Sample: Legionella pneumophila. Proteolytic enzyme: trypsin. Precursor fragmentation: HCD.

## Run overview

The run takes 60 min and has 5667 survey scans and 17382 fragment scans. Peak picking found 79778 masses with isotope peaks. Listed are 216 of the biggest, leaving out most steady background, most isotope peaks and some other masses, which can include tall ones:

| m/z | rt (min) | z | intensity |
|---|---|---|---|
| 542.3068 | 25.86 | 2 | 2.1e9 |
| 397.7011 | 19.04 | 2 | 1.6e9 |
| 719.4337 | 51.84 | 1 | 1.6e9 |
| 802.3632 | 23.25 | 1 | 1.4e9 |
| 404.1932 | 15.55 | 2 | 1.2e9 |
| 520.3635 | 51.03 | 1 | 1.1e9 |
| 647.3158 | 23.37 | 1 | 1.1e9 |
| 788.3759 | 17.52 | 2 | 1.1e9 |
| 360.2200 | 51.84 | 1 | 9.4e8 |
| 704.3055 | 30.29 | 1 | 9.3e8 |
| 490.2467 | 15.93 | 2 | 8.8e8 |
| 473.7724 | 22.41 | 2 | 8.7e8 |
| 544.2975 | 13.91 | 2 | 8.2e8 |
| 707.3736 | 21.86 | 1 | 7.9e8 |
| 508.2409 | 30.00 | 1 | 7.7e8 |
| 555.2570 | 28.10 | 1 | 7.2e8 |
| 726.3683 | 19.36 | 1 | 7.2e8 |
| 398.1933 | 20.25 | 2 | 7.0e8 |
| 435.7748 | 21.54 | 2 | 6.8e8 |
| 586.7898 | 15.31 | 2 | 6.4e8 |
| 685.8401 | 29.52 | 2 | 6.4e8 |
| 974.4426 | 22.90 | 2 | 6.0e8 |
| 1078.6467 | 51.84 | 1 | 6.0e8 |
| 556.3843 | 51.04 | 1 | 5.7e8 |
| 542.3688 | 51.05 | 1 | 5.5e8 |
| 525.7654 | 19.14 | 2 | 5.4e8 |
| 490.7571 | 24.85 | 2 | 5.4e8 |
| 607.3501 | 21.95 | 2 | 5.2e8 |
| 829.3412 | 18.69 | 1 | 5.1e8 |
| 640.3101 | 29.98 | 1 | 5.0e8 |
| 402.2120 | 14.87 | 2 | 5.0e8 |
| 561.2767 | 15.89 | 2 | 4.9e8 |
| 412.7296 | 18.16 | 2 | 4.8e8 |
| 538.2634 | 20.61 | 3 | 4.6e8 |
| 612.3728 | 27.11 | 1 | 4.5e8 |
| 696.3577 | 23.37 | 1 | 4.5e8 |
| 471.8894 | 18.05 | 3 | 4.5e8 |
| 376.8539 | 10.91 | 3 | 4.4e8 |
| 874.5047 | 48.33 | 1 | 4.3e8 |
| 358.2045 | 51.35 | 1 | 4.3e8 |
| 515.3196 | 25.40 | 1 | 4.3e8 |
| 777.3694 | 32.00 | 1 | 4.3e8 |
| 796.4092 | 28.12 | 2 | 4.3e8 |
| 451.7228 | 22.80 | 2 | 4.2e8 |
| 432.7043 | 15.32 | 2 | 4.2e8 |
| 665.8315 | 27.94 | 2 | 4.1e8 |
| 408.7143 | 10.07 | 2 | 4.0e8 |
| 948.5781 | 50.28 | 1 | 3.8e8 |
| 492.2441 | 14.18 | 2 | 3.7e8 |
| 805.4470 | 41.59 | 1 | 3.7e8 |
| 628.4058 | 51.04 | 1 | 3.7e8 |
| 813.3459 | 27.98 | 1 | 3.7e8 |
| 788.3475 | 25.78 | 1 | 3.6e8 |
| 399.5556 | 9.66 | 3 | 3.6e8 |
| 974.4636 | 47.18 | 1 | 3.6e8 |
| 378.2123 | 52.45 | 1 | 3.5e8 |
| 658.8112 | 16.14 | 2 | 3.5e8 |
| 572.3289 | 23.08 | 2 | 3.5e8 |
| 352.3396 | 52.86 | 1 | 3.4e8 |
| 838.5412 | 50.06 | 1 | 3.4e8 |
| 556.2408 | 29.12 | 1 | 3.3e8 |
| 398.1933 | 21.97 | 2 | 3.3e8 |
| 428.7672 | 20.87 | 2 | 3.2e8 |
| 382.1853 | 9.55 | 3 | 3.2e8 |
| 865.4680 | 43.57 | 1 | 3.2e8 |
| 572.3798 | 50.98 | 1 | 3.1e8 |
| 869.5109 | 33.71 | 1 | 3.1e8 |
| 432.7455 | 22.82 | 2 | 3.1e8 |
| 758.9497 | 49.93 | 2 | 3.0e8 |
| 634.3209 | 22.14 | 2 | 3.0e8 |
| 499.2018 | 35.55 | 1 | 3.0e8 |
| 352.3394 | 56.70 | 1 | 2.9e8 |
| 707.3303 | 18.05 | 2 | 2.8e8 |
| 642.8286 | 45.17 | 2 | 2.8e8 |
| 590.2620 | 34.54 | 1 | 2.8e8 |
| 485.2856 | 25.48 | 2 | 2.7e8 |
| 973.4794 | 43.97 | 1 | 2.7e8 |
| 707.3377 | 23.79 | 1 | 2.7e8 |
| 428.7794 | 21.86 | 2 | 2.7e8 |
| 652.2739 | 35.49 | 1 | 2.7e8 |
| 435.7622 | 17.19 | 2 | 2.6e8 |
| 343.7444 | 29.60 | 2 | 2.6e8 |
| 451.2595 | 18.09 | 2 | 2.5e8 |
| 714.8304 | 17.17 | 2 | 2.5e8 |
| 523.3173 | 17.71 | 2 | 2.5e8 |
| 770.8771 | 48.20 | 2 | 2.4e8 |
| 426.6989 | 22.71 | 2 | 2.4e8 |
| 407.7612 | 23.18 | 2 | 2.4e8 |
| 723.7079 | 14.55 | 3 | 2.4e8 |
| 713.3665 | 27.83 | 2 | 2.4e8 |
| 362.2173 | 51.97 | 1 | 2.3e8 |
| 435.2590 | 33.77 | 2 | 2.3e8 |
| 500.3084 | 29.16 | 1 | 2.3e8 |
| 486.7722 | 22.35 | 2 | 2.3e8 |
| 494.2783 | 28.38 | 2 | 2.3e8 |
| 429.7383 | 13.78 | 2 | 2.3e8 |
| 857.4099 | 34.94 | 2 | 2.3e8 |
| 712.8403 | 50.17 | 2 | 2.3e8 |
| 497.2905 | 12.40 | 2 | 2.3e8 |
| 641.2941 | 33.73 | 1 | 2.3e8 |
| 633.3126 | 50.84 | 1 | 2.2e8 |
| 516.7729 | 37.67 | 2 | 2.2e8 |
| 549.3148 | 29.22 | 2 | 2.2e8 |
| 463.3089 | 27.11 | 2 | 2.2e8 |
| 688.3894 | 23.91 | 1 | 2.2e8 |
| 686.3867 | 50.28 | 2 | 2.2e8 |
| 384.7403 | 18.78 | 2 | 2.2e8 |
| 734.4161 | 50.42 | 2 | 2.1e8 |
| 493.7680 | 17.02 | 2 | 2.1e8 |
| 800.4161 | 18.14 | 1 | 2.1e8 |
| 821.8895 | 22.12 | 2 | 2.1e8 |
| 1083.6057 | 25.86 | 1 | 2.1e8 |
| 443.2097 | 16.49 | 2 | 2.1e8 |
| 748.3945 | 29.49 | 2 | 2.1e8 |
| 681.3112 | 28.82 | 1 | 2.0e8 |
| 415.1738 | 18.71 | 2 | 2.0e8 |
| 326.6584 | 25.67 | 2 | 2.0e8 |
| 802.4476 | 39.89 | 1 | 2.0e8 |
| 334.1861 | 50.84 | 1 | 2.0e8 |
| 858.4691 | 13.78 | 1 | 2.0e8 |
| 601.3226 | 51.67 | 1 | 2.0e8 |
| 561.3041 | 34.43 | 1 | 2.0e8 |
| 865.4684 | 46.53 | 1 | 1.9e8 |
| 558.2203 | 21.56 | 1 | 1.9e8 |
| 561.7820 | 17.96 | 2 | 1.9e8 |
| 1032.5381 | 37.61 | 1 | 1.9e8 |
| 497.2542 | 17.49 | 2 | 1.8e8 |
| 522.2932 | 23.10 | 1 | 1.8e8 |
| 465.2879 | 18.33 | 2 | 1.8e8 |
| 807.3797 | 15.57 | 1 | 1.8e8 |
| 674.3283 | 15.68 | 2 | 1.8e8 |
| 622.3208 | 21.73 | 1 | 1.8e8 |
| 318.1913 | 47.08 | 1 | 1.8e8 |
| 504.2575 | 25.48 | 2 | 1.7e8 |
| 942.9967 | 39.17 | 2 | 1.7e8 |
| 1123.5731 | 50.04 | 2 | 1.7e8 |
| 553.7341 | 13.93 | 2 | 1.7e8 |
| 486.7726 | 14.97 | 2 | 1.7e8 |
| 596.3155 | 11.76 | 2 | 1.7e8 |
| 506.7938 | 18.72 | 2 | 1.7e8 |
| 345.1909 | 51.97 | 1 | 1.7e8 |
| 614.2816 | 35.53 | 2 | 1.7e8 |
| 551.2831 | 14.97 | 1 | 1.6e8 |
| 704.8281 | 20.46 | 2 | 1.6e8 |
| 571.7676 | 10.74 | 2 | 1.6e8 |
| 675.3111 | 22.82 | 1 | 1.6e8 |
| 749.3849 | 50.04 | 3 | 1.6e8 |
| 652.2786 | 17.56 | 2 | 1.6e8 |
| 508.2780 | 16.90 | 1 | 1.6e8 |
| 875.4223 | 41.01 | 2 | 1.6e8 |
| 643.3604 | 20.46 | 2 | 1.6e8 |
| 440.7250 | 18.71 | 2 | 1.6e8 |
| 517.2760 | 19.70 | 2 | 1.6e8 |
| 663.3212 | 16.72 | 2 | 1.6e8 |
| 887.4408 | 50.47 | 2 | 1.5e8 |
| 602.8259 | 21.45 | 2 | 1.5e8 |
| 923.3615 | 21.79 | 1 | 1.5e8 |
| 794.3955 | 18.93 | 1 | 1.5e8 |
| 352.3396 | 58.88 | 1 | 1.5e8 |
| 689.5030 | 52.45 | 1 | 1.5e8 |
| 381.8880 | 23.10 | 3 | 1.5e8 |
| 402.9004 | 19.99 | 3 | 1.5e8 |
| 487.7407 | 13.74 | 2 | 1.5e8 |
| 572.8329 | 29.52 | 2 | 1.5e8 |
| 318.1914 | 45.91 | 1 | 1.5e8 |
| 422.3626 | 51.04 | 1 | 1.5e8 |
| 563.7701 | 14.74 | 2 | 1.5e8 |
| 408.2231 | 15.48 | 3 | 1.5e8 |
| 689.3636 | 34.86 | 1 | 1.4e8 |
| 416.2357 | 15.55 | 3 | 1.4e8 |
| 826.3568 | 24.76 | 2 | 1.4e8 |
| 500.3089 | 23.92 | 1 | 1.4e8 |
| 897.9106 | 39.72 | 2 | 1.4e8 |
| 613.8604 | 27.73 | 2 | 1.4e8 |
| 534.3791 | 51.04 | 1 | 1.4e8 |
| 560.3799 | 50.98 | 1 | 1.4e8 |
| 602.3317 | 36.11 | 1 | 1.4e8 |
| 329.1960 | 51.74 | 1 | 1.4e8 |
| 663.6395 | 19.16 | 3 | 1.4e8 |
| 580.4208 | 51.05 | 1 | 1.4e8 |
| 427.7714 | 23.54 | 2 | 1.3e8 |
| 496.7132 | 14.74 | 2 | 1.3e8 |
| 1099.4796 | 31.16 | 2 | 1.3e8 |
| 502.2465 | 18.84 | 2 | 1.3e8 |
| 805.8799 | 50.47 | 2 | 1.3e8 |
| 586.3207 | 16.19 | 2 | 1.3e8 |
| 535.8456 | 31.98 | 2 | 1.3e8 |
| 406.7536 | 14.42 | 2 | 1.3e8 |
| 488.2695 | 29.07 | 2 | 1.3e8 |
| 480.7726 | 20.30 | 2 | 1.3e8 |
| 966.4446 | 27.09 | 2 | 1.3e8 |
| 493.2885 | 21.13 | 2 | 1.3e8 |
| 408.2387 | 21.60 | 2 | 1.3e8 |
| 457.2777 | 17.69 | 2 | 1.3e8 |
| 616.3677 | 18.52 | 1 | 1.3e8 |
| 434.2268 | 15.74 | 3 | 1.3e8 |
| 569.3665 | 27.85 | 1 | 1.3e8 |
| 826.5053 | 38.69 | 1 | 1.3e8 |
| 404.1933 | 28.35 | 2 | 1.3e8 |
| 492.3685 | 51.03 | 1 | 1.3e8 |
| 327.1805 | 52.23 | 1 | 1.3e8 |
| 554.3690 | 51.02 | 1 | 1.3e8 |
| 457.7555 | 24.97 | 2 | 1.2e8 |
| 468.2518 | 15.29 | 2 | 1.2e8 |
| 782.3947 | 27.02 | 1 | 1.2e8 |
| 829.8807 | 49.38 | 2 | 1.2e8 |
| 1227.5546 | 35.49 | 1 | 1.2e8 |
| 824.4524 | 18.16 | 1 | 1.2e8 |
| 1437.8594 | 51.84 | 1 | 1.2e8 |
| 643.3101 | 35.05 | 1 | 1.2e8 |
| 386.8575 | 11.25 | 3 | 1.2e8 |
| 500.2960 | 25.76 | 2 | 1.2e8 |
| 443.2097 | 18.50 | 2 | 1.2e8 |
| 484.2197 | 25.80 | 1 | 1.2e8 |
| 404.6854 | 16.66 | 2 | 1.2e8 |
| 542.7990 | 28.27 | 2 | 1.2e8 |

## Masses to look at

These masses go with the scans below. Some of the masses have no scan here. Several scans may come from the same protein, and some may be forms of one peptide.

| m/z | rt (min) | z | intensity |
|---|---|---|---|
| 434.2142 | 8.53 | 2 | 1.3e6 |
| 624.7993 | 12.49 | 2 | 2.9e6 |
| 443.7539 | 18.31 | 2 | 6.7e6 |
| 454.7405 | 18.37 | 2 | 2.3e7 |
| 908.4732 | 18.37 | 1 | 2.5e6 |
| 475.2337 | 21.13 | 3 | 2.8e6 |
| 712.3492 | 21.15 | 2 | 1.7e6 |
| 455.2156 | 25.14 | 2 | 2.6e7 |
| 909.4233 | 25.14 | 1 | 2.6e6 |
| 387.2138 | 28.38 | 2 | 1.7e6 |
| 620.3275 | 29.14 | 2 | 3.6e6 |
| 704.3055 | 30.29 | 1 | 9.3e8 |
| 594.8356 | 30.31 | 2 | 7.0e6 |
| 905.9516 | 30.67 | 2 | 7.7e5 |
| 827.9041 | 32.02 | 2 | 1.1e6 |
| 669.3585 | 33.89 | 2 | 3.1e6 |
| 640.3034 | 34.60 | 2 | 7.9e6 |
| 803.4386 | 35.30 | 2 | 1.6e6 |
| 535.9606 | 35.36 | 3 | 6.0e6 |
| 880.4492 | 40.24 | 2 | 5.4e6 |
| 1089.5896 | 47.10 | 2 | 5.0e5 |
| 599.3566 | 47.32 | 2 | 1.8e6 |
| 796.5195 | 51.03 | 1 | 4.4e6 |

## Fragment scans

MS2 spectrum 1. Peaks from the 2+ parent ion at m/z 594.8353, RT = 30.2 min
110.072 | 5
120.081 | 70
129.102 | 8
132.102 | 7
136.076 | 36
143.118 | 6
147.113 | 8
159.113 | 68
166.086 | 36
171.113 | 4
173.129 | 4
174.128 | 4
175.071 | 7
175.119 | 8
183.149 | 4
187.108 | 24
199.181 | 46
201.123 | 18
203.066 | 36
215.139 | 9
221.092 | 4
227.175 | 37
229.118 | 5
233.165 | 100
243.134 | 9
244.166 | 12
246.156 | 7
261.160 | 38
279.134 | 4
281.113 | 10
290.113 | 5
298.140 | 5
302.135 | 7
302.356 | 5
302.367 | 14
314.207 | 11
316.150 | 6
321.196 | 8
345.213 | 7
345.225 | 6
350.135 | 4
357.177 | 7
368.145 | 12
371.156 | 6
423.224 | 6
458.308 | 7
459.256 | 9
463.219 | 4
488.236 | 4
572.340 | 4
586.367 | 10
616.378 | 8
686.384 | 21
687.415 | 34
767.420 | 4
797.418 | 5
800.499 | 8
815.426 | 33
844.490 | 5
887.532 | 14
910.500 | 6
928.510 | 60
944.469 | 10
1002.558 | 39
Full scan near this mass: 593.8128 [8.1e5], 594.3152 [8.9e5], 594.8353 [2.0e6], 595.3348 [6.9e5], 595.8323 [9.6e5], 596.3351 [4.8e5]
Fragment matches: 120.08 is immonium F, 129.10 is y1-H2O, 147.11 is y1, 233.17 is a2, 244.17 is y2, 261.16 is b2, 345.21 is y3, 357.18 is internal IEN, 459.26 is y4, 572.34 is y5, 686.38 is y6, 797.42 is y7-H2O, 815.43 is y7, 910.50 is y8-H2O, 928.51 is y8
Proposed sequence: FIIENINTPK (very high)
Source protein: Peptidase M12B domain-containing protein (JBJ86_13460, A0AAN5T1S5)

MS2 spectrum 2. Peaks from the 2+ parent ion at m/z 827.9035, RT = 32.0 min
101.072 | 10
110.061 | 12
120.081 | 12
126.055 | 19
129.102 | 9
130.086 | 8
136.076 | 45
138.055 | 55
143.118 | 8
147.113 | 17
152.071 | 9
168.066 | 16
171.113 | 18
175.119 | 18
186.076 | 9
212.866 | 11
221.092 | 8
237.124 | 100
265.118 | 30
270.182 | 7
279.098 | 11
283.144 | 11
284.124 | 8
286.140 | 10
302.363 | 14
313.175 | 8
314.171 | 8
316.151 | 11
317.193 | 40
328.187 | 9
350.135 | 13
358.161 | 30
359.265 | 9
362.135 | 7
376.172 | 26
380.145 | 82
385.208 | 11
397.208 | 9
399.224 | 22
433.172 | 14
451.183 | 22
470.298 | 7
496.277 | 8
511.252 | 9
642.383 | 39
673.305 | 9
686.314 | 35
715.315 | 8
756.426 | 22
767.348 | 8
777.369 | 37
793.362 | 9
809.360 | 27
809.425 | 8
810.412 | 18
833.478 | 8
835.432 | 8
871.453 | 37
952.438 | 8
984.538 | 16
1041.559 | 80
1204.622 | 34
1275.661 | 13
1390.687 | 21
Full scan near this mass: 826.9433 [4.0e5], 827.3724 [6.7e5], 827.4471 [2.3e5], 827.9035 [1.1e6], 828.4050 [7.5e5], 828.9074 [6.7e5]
Fragment matches: 129.10 is y1-H2O, 130.09 is y1-NH3, 136.08 is immonium Y, 143.12 is internal GI-CO, 147.11 is y1, 171.11 is internal GI, 221.09 is internal YG, 237.12 is a2, 265.12 is b2, 279.10 is internal YD, 284.12 is internal PGE, 286.14 is internal GID, 350.14 is internal YDA, 359.27 is y3, 362.14 is b3-H2O, 380.15 is b3, 397.21 is internal PGEL, 399.22 is internal GELV, 433.17 is b4-H2O, 451.18 is b4, 470.30 is y4-H2O, 496.28 is internal PGELV, 642.38 is y6, 756.43 is y7, 871.45 is y8, 984.54 is y9, 1041.56 is y10, 1204.62 is y11, 1275.66 is y12, 1390.69 is y13
Proposed sequence: TYDAYGIDNPGELVK (very high)
Source protein: Peptidase M12B domain-containing protein (JBJ86_13460, A0AAN5T1S5)

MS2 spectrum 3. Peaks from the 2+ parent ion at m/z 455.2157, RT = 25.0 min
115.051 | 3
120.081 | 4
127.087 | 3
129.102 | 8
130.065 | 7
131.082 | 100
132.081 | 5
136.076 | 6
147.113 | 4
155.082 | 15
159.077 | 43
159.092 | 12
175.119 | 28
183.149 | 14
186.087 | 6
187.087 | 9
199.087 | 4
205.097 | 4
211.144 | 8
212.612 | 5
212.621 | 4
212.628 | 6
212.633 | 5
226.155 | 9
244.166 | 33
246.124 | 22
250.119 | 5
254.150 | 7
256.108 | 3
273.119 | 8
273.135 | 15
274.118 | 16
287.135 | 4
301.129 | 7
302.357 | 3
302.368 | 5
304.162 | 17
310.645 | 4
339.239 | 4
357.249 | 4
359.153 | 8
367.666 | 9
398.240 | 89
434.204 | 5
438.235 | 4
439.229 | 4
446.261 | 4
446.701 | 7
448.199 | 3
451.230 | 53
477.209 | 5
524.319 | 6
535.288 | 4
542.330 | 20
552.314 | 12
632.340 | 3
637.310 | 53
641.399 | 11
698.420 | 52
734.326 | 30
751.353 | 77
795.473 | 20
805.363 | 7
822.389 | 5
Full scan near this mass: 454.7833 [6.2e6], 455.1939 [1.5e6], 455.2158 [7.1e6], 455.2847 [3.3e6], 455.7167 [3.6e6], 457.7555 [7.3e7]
Fragment matches: 120.08 is immonium F, 131.08 is a2, 159.08 is b2, 159.09 is immonium W, 175.12 is y1, 186.09 is internal AN, 273.12 is b3, 273.14 is internal NW-CO, 287.14 is y2-NH3, 301.13 is internal NW, 304.16 is y2, 310.65 is y4-NH3^2, 367.67 is y5-NH3^2, 434.20 is y3-NH3, 446.70 is parent-NH3^2, 448.20 is internal NWF, 451.23 is y3, 637.31 is y4, 734.33 is y5-NH3, 751.35 is y5, 805.36 is y6-NH3, 822.39 is y6
Proposed sequence: SANWFER (very high)
Source protein: NADH-quinone oxidoreductase subunit C (nuoC, Q5ZRU0)
Likely interfering peptide: LPGVGQLPK/2 at m/z 454.78, with 147.11 is y1, 211.14 is b2, 244.17 is y2, 357.25 is y3, 542.33 is y5, 552.31 is b6, 641.40 is y6, 698.42 is y7, 795.47 is y8

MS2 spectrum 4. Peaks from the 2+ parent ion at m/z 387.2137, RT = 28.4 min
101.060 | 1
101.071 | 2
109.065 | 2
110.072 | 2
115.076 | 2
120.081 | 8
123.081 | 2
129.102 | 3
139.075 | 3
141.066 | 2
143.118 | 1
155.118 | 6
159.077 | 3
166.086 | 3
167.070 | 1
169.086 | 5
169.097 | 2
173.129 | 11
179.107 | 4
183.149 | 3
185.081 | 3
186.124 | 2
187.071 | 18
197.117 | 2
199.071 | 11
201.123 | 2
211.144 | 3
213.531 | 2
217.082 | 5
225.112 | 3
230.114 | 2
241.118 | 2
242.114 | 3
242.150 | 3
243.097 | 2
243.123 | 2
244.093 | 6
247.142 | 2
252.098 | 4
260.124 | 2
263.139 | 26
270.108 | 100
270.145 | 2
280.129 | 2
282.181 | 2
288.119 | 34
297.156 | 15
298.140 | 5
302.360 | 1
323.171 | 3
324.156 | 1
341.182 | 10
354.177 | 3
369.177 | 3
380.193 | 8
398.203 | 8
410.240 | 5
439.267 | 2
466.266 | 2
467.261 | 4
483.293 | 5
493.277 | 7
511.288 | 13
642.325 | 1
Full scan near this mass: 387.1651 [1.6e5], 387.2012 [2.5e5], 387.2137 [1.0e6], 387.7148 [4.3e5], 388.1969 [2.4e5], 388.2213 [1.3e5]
Fragment matches: 101.07 is immonium Q, 120.08 is immonium F, 166.09 is y1, 183.15 is a2, 211.14 is b2, 263.14 is y2, 282.18 is b3, 410.24 is b4, 483.29 is a5, 493.28 is b5-H2O, 511.29 is b5, 642.33 is y6-H2O
Proposed sequence: IPAQTPF (high)
Source protein: Peptidase M12B domain-containing protein (JBJ86_13460, A0AAN5T1S5)

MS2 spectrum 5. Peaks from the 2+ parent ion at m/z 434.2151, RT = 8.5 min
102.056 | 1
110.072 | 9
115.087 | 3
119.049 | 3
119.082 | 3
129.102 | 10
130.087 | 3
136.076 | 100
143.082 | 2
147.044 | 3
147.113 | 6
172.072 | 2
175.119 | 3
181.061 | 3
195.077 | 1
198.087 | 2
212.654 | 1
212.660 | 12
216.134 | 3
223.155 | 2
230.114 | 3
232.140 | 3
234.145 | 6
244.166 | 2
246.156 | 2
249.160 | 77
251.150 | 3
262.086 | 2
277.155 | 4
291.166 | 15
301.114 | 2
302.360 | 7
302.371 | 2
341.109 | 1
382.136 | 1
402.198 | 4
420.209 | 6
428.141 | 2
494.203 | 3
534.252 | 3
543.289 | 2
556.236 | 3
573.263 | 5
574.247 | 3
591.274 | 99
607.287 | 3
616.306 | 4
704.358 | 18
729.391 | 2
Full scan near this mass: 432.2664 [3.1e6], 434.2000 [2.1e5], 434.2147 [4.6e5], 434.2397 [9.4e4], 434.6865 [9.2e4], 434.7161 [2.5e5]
Fragment matches: 102.06 is immonium E, 129.10 is y1-H2O, 130.09 is y1-NH3, 136.08 is immonium Y, 147.11 is y1, 172.07 is internal GN, 216.13 is y2-H2O, 234.15 is y2, 249.16 is a2, 277.16 is b2, 291.17 is y3, 301.11 is internal GNE, 402.20 is y4-H2O, 420.21 is y4, 534.25 is y5, 573.26 is y6-H2O, 574.25 is y6-NH3, 591.27 is y6, 704.36 is y7
Proposed sequence: YIGNEGSK (very high)
Source protein: NADH-quinone oxidoreductase subunit C (nuoC, Q5ZRU0)

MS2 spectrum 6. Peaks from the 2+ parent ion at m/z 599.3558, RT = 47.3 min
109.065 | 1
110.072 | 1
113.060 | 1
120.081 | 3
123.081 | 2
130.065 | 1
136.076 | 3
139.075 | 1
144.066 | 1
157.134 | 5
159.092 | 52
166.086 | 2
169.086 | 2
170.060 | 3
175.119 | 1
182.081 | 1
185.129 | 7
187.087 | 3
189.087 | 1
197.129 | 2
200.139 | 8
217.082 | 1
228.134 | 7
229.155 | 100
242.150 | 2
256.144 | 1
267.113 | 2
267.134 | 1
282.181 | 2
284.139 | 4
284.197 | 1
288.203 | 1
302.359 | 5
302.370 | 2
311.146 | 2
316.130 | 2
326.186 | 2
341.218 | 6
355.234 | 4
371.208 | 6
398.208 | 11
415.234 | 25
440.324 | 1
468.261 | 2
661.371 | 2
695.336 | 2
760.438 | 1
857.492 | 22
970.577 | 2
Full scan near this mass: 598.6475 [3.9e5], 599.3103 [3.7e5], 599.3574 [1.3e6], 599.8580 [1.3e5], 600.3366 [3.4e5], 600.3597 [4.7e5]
Fragment matches: 175.12 is y1, 200.14 is a2, 228.13 is b2, 288.20 is y2, 341.22 is b3, 661.37 is y5, 760.44 is y6, 857.49 is y7, 970.58 is y8
Proposed sequence: NLLPVMIELR (very high)
Source protein: NADH-quinone oxidoreductase subunit C (nuoC, Q5ZRU0)

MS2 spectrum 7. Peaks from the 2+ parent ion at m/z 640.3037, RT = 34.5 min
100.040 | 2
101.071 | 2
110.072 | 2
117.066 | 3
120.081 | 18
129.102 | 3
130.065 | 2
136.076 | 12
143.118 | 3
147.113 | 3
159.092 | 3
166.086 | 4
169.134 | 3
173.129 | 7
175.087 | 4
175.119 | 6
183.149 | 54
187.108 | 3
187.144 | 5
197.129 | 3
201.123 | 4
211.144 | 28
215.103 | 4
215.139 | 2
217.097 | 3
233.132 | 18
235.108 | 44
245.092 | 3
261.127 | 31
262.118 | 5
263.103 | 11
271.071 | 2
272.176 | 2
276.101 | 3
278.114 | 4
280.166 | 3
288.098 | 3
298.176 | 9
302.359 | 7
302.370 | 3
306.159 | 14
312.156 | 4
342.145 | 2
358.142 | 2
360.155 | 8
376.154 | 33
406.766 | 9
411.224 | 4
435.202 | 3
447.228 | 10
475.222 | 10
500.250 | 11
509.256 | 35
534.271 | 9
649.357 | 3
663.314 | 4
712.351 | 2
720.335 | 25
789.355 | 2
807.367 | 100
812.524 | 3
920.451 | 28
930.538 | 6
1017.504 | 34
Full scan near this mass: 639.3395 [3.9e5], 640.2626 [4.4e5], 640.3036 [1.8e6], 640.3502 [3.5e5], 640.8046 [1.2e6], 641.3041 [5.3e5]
Fragment matches: 120.08 is immonium F, 173.13 is internal LS-CO, 175.12 is y1, 183.15 is internal PL-CO, 201.12 is internal LS, 211.14 is internal PL, 235.11 is a2, 245.09 is b2-H2O, 263.10 is b2, 280.17 is internal PLS-H2O, 298.18 is internal PLS, 306.16 is y2, 342.15 is b3-H2O, 360.16 is b3, 435.20 is y3, 500.25 is y9-H2O^2, 509.26 is y9^2, 534.27 is y4, 663.31 is y5, 720.34 is y6, 789.36 is y7-H2O, 807.37 is y7, 920.45 is y8, 1017.50 is y9
Proposed sequence: DFPLSGEVEMR (very high)
Source protein: NADH-quinone oxidoreductase subunit C (nuoC, Q5ZRU0)

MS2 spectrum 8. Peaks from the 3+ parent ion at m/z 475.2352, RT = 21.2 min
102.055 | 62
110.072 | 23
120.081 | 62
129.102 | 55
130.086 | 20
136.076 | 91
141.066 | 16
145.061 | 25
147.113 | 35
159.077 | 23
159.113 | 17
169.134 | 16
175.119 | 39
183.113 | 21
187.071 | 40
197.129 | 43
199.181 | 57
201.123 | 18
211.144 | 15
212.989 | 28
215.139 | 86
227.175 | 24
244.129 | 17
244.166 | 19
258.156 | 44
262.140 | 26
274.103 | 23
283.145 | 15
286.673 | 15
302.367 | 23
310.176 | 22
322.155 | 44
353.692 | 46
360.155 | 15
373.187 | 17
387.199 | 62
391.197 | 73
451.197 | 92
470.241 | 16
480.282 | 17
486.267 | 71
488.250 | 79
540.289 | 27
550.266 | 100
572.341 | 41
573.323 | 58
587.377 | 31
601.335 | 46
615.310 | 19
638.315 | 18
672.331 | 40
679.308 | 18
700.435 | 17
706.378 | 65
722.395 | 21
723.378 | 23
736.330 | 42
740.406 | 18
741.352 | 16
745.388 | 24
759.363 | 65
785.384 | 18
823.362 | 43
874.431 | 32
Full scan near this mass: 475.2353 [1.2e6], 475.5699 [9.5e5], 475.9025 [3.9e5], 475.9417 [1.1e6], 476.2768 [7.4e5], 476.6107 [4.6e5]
Fragment matches: 102.06 is immonium E, 120.08 is immonium F, 175.12 is y1, 244.13 is b2, 258.16 is y2-CH4SO, 274.10 is internal SGE, 322.16 is y2, 360.16 is y6-NH3^2, 373.19 is b3-H2O, 387.20 is y3-CH4SO, 391.20 is b3, 451.20 is y3, 470.24 is b4-H2O, 486.27 is y4-CH4SO, 488.25 is b4, 550.27 is y4, 601.34 is b5, 615.31 is y5-CH4SO, 672.33 is y6-CH4SO, 679.31 is y5, 736.33 is y6, 745.39 is b7, 759.36 is y7-CH4SO, 823.36 is y7, 874.43 is b8
Proposed sequence: KDFPLSGEVEM(+15.99)R (very high)
Source protein: NADH-quinone oxidoreductase subunit C (nuoC, Q5ZRU0)

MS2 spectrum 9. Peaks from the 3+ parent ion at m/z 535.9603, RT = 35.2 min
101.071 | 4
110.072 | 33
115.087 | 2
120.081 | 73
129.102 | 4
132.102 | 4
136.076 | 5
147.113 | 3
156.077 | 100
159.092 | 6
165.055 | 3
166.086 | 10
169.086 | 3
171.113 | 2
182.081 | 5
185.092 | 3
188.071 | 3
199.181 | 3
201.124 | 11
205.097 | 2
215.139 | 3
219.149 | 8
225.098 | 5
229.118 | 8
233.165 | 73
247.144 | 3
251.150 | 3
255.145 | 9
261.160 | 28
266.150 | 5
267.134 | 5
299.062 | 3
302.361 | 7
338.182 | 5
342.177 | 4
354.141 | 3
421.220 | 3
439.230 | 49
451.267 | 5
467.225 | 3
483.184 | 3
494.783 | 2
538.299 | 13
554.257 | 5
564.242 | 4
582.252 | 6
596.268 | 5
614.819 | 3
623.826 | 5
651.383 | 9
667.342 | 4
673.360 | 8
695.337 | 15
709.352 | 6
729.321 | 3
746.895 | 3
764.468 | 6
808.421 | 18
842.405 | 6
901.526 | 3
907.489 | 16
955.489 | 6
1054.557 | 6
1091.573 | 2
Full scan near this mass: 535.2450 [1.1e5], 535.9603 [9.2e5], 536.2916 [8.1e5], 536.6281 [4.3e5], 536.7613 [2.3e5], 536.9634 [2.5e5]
Fragment matches: 110.07 is immonium H, 120.08 is immonium F, 156.08 is y1, 185.09 is internal PS, 201.12 is internal VE-CO, 219.15 is internal FV-CO, 225.10 is internal SH, 229.12 is internal VE, 233.17 is a2, 247.14 is internal FV, 251.15 is internal HL, 255.15 is y2, 261.16 is b2, 338.18 is internal SHL, 342.18 is y3, 354.14 is internal ESH, 421.22 is y4-H2O, 439.23 is y4, 451.27 is y8^2, 467.23 is internal ESHL, 483.18 is internal EESH, 494.78 is y9^2, 538.30 is y5, 614.82 is y11-H2O^2, 623.83 is y11^2, 651.38 is y6, 673.36 is y12^2, 746.90 is y13^2, 764.47 is y7, 842.41 is b7, 901.53 is y8, 955.49 is b8
Proposed sequence: LFVEESHLIVPSVH (very high)
Source protein: NADH-quinone oxidoreductase subunit C (nuoC, Q5ZRU0)

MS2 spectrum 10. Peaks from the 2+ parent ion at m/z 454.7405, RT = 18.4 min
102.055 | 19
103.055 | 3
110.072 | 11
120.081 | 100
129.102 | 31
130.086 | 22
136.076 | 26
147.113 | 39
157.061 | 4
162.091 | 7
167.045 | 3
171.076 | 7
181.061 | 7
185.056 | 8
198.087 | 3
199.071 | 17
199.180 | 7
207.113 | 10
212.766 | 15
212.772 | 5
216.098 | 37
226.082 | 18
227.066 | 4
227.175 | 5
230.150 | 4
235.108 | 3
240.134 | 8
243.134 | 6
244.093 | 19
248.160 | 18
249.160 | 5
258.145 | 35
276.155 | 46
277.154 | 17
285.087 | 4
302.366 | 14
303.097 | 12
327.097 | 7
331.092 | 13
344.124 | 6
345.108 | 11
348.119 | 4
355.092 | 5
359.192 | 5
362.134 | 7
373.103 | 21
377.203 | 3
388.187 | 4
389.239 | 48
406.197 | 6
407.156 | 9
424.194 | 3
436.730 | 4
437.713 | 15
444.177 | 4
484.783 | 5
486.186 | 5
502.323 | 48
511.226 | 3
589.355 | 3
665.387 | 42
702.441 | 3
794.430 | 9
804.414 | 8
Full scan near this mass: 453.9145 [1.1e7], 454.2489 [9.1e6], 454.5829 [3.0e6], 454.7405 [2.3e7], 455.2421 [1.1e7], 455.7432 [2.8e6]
Fragment matches: 102.06 is immonium E, 129.10 is y1-H2O, 130.09 is y1-NH3, 136.08 is immonium Y, 147.11 is y1, 199.18 is internal LI-CO, 216.10 is a2, 226.08 is b2-H2O, 227.07 is b2-NH3, 227.18 is internal LI, 243.13 is internal IE, 244.09 is b2, 249.16 is internal YL-CO, 258.15 is y2-H2O, 276.16 is y2, 277.15 is internal YL, 388.19 is internal EYL-H2O, 389.24 is y3, 406.20 is internal EYL, 407.16 is b3, 502.32 is y4, 665.39 is y5, 794.43 is y6
Proposed sequence: NEYLIEK (very high)
Source protein: NADH-quinone oxidoreductase subunit C (nuoC, Q5ZRU0)

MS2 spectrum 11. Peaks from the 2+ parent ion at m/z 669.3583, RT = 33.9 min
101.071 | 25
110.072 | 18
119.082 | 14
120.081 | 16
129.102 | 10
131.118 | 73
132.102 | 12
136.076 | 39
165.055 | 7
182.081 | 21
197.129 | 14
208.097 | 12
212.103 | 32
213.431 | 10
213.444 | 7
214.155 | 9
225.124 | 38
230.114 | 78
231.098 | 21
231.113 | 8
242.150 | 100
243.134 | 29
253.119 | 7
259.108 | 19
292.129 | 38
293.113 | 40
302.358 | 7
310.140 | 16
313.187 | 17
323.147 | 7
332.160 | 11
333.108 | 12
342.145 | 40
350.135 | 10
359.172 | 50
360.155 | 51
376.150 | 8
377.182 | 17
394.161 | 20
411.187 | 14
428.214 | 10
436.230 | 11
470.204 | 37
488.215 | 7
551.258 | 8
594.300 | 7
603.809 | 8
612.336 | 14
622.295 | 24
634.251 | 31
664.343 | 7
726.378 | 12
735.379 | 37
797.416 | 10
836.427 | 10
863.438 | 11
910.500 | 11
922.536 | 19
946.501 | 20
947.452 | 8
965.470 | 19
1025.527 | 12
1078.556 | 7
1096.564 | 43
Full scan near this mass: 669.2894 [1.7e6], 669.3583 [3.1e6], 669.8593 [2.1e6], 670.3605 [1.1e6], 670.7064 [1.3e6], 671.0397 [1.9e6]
Fragment matches: 101.07 is immonium Q, 110.07 is immonium H, 132.10 is y1, 214.16 is a2, 225.12 is b2-NH3, 242.15 is b2, 243.13 is y2-H2O, 313.19 is b3, 323.15 is internal ANH, 411.19 is b4-NH3, 428.21 is b4, 436.23 is internal LANH, 603.81 is b11^2, 612.34 is b6, 726.38 is b7, 797.42 is y7, 863.44 is b8, 910.50 is y8, 1025.53 is y9, 1078.56 is y10-H2O, 1096.56 is y10
Proposed sequence: LQADLANHITEL (very high)
Source protein: NADH-quinone oxidoreductase subunit C (nuoC, Q5ZRU0)

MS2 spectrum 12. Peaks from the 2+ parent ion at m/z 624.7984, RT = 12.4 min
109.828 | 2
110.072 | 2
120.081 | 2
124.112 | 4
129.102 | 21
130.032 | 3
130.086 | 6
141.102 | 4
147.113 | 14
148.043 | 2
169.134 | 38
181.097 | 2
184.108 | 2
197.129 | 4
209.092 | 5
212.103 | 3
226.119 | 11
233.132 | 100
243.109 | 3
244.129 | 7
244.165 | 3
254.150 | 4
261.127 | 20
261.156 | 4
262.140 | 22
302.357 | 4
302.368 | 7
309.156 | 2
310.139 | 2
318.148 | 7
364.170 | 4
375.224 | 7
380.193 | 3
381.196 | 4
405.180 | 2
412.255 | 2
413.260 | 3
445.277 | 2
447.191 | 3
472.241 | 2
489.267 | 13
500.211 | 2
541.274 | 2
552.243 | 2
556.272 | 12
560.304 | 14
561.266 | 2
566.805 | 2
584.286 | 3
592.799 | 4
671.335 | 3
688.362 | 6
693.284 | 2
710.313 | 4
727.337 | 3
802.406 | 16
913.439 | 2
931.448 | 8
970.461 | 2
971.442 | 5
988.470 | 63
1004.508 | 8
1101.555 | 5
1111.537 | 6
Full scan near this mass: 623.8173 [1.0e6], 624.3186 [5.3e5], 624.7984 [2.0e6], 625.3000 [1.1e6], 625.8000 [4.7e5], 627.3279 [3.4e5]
Fragment matches: 129.10 is y1-H2O, 130.09 is y1-NH3, 147.11 is y1, 197.13 is b2-CH4SO, 233.13 is a2, 243.11 is internal NQ, 244.13 is y2-H2O, 254.15 is b3-CH4SO, 261.13 is b2, 262.14 is y2, 318.15 is b3, 375.22 is y3, 447.19 is b4, 472.24 is y4-NH3, 489.27 is y4, 560.30 is y5, 592.80 is parent-CH4SO^2, 671.34 is y6-NH3, 688.36 is y6, 802.41 is y7, 913.44 is y8-H2O, 931.45 is y8, 970.46 is y9-H2O, 971.44 is y9-NH3, 988.47 is y9, 1101.56 is y10
Proposed sequence: M(+15.99)IGENQANIDK (very high)
Source protein: Peptidase M12B domain-containing protein (JBJ86_13460, A0AAN5T1S5)

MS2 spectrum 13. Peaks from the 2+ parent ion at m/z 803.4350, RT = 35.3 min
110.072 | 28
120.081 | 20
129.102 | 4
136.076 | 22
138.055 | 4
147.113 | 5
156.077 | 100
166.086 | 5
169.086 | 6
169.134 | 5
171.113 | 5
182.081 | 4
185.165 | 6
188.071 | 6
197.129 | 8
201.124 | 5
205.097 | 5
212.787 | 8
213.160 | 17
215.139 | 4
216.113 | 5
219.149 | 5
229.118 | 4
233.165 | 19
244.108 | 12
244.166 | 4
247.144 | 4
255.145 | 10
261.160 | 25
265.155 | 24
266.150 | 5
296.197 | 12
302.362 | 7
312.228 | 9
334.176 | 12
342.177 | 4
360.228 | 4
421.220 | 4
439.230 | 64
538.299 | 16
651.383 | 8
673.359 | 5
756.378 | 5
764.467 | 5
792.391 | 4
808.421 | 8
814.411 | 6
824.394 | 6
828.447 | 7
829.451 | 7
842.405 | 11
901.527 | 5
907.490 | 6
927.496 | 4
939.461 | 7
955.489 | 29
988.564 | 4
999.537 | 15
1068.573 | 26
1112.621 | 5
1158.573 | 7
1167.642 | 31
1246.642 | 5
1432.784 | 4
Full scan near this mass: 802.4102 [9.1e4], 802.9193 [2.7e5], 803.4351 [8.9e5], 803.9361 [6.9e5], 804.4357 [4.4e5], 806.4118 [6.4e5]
Same neutral mass as scan 9, in a different charge state and at about the same time. Recurring here: that scan's y2, y3, y4, y5, y6, y7, y8 and y12^2.
Fragment matches: 110.07 is immonium H, 120.08 is immonium F, 156.08 is y1, 169.13 is internal VP-CO, 185.17 is internal IV-CO, 197.13 is internal VP, 201.12 is internal VE-CO, 213.16 is internal IV, 219.15 is internal FV-CO, 229.12 is internal VE, 233.17 is a2, 247.14 is internal FV, 255.15 is y2, 261.16 is b2, 342.18 is y3, 360.23 is b3, 421.22 is y4-H2O, 439.23 is y4, 538.30 is y5, 651.38 is y6, 673.36 is y12^2, 764.47 is y7, 814.41 is a7, 824.39 is b7-H2O, 842.41 is b7, 901.53 is y8, 927.50 is a8, 955.49 is b8, 988.56 is y9, 1068.57 is b9, 1167.64 is b10, 1246.64 is y11, 1432.78 is b13-H2O
Proposed sequence: LFVEESHLIVPSVH (very high)
Source protein: NADH-quinone oxidoreductase subunit C (nuoC, Q5ZRU0)

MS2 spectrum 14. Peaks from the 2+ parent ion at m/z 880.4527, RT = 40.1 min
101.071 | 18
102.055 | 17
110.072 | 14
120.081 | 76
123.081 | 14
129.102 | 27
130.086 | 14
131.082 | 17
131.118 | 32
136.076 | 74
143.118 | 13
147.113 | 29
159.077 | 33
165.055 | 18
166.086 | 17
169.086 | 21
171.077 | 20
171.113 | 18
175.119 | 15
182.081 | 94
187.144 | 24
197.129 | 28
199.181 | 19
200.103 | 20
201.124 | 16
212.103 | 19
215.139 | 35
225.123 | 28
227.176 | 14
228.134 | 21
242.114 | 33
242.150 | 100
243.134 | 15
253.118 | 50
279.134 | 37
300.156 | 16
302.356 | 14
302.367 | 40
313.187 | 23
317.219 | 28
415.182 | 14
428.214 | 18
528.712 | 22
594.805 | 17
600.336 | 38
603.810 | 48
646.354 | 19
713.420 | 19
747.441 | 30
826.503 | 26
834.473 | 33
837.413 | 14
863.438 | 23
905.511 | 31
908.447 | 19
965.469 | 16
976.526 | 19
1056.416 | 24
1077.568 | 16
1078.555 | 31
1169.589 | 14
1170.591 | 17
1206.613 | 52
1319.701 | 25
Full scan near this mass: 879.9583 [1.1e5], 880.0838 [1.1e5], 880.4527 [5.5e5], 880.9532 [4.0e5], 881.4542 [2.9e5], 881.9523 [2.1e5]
Compared with scan 11, the neutral mass is about 422.19 Da heavier. The peaks in common include that scan's b2, b3, b4, b8 and b11^2.
Fragment matches: 101.07 is immonium Q, 102.06 is immonium E, 110.07 is immonium H, 136.08 is immonium Y, 182.08 is y1, 225.12 is b2-NH3, 242.15 is b2, 253.12 is y2, 300.16 is internal ADL, 313.19 is b3, 428.21 is b4, 594.81 is b11-H2O^2, 603.81 is b11^2, 863.44 is b8, 976.53 is b9, 1077.57 is b10, 1206.61 is b11, 1319.70 is b12
Proposed sequence: LQADLANHITELTSAY (high)
Source protein: NADH-quinone oxidoreductase subunit C (nuoC, Q5ZRU0)

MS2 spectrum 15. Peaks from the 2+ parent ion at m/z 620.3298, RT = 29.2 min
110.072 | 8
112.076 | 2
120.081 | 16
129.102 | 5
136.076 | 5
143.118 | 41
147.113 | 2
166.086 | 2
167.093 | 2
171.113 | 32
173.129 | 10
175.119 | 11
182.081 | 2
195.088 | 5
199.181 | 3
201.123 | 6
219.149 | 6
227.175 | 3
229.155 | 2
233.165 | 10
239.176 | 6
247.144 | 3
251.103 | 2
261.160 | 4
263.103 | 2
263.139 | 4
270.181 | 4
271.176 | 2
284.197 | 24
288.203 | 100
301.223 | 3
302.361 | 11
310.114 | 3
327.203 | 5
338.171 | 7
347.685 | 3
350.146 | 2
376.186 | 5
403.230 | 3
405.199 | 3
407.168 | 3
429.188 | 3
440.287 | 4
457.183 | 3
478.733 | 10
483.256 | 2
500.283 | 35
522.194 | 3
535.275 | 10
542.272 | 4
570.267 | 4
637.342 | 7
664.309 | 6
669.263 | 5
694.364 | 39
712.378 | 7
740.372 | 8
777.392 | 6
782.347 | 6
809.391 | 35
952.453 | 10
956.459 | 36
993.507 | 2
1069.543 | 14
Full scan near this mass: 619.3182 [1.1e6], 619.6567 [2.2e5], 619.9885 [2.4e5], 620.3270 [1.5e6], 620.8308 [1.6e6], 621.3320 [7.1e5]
Fragment matches: 110.07 is immonium H, 120.08 is immonium F, 143.12 is a2, 167.09 is internal GH-CO, 171.11 is b2, 175.12 is y1, 195.09 is internal GH, 199.18 is internal IL-CO, 227.18 is internal IL, 233.17 is internal LF-CO, 261.16 is internal LF, 263.10 is internal FD, 271.18 is y2-NH3, 284.20 is b3, 288.20 is y2, 310.11 is internal DGH, 347.69 is y6^2, 350.15 is internal HPD, 376.19 is internal LFD, 403.23 is y3, 405.20 is y7^2, 407.17 is internal DGHP, 457.18 is internal FDGH, 478.73 is y8^2, 483.26 is y4-NH3, 500.28 is y4, 535.28 is y9^2, 637.34 is y5, 694.36 is y6, 712.38 is a7, 740.37 is b7, 809.39 is y7, 952.45 is b9, 956.46 is y8, 1069.54 is y9
Proposed sequence: GILFDGHPDLR (very high)
Source protein: NADH-quinone oxidoreductase subunit C (nuoC, Q5ZRU0)

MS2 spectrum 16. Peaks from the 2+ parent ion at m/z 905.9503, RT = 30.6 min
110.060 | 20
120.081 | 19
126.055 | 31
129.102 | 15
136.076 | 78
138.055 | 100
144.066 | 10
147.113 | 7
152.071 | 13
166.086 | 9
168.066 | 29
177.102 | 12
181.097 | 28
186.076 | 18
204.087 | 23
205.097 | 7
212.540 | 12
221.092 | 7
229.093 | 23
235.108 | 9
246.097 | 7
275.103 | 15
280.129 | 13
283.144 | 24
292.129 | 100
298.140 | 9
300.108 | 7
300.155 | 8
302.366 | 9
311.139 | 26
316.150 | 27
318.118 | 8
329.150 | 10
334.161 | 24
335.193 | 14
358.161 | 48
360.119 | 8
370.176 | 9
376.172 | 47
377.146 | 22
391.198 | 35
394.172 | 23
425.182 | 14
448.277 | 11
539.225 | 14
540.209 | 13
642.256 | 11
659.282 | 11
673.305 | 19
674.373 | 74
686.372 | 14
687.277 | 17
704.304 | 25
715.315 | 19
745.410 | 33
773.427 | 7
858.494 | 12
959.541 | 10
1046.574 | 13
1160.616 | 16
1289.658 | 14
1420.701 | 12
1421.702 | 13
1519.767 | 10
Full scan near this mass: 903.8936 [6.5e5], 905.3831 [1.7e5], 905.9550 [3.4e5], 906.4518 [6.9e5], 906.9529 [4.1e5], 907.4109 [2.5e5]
Fragment matches: 129.10 is y1-H2O, 136.08 is immonium Y, 147.11 is y1, 275.10 is b2-NH3, 280.13 is internal APE-H2O, 292.13 is b2, 298.14 is internal APE, 335.19 is y3, 391.20 is b3, 448.28 is y4, 674.37 is y6, 745.41 is y7, 858.49 is y8, 959.54 is y9, 1046.57 is y10, 1160.62 is y11, 1289.66 is y12, 1420.70 is y13, 1421.70 is y13 iso1, 1519.77 is y14
Proposed sequence: YQVMENSTLAPELSTK (very high)
Source protein: Peptidase M12B domain-containing protein (JBJ86_13460, A0AAN5T1S5)

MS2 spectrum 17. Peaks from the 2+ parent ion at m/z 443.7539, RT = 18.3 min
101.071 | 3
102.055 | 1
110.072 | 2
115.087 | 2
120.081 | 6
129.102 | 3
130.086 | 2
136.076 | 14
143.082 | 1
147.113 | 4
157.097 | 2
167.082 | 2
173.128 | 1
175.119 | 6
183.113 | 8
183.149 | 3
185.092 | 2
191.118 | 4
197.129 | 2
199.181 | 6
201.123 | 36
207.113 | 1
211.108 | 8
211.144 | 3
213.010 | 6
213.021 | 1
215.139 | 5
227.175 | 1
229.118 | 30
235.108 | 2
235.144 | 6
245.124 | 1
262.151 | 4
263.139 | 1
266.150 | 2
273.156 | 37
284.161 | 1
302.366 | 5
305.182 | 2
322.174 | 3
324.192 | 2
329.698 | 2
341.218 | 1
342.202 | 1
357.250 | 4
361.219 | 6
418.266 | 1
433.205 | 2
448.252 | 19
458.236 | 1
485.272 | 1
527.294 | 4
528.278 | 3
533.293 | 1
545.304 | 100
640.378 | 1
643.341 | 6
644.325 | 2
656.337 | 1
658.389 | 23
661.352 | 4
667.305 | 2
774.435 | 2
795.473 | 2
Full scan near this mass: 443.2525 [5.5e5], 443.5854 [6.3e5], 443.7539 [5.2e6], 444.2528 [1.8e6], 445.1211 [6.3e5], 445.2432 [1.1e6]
Fragment matches: 102.06 is a1, 157.10 is internal PS-CO, 167.08 is internal PS-H2O, 175.12 is y1, 183.15 is internal LP-CO, 185.09 is internal PS, 201.12 is a2, 211.11 is b2-H2O, 211.14 is internal LP, 229.12 is b2, 245.12 is y2-NH3, 262.15 is y2, 266.15 is internal PSV-H2O, 273.16 is y5^2, 284.16 is internal PSV, 324.19 is b3-H2O, 329.70 is y6^2, 342.20 is b3, 361.22 is y3, 448.25 is y4, 527.29 is y5-H2O, 528.28 is y5-NH3, 545.30 is y5, 640.38 is y6-H2O, 658.39 is y6
Proposed sequence: EVLPSVSR (very high)
Source protein: Peptidase M12B domain-containing protein (JBJ86_13460, A0AAN5T1S5)

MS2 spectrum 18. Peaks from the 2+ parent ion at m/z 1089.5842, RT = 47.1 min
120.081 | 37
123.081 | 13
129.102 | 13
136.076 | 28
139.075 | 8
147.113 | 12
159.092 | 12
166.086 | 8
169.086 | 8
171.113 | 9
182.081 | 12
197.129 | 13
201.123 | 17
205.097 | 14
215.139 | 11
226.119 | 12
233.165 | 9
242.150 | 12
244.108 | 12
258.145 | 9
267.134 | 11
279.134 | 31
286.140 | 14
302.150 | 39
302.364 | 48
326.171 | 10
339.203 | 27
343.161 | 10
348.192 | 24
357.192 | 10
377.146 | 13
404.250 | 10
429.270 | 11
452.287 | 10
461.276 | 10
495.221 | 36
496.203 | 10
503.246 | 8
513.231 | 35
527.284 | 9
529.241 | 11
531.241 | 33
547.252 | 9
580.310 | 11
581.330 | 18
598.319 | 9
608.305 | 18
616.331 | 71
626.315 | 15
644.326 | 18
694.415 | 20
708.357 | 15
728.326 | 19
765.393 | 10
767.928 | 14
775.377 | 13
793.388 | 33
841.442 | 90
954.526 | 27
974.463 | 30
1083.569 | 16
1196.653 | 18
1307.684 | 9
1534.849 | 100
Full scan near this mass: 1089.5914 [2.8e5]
Fragment matches: 129.10 is y1-H2O, 147.11 is y1, 258.15 is a3, 286.14 is b3, 339.20 is internal PLQ, 404.25 is y4, 452.29 is internal IPLQ, 495.22 is internal PQPDG, 503.25 is a6, 513.23 is b6-H2O, 531.24 is b6, 581.33 is internal PLQLE, 598.32 is y6-H2O, 616.33 is y6, 626.32 is b7-H2O, 644.33 is b7, 694.42 is internal PLQLEL, 767.93 is y14^2, 841.44 is y8, 954.53 is y9, 1083.57 is y10, 1196.65 is y11, 1307.68 is y12-NH3, 1534.85 is y14
Proposed sequence: DGISTGIPLQLELPQPDGTVK (very high)
Source protein: Peptidase M12B domain-containing protein (JBJ86_13460, A0AAN5T1S5)

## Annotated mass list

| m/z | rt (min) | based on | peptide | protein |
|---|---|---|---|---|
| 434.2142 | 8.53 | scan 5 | YIGNEGSK | nuoC |
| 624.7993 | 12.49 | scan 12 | M(+15.99)IGENQANIDK | Peptidase M12B domain-containing protein (A0AAN5T1S5) |
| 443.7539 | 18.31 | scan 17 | EVLPSVSR | Peptidase M12B domain-containing protein (A0AAN5T1S5) |
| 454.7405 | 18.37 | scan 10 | NEYLIEK | nuoC |
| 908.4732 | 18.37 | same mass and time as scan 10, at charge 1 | NEYLIEK | nuoC |
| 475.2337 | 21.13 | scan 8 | KDFPLSGEVEM(+15.99)R | nuoC |
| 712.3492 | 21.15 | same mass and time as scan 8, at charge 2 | KDFPLSGEVEM(+15.99)R | nuoC |
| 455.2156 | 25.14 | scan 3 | SANWFER | nuoC |
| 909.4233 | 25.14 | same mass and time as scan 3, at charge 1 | SANWFER | nuoC |
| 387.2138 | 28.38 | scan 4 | IPAQTPF | Peptidase M12B domain-containing protein (A0AAN5T1S5) |
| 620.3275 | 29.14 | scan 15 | GILFDGHPDLR | nuoC |
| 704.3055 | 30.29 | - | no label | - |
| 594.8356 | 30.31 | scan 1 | FIIENINTPK | Peptidase M12B domain-containing protein (A0AAN5T1S5) |
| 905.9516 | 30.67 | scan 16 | YQVMENSTLAPELSTK | Peptidase M12B domain-containing protein (A0AAN5T1S5) |
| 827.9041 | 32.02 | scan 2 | TYDAYGIDNPGELVK | Peptidase M12B domain-containing protein (A0AAN5T1S5) |
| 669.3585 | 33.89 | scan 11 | LQADLANHITEL | nuoC |
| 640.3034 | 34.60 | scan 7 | DFPLSGEVEMR | nuoC |
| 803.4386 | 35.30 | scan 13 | LFVEESHLIVPSVH | nuoC |
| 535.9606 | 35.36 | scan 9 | LFVEESHLIVPSVH | nuoC |
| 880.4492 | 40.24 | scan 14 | LQADLANHITELTSAY | nuoC |
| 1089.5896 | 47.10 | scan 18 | DGISTGIPLQLELPQPDGTVK | Peptidase M12B domain-containing protein (A0AAN5T1S5) |
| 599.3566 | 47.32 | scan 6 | NLLPVMIELR | nuoC |
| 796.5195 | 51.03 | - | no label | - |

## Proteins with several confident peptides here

- Scans 1, 2, 4, 12, 16, 17 and 18: 7 peptides of Peptidase M12B domain-containing protein (JBJ86_13460, A0AAN5T1S5). These scans cover residues 80-100, 102-117, 123-137, 286-296, 441-447, 516-523 and 711-720 of its 748 residues.
- Scans 3, 5, 6, 7, 8, 9, 10, 11, 13, 14 and 15: 10 peptides of NADH-quinone oxidoreductase subunit C (nuoC, Q5ZRU0). These scans cover residues 4-26, 37-46, 120-133, 138-144, 151-161, 176-187 and 218-225 of its 227 residues.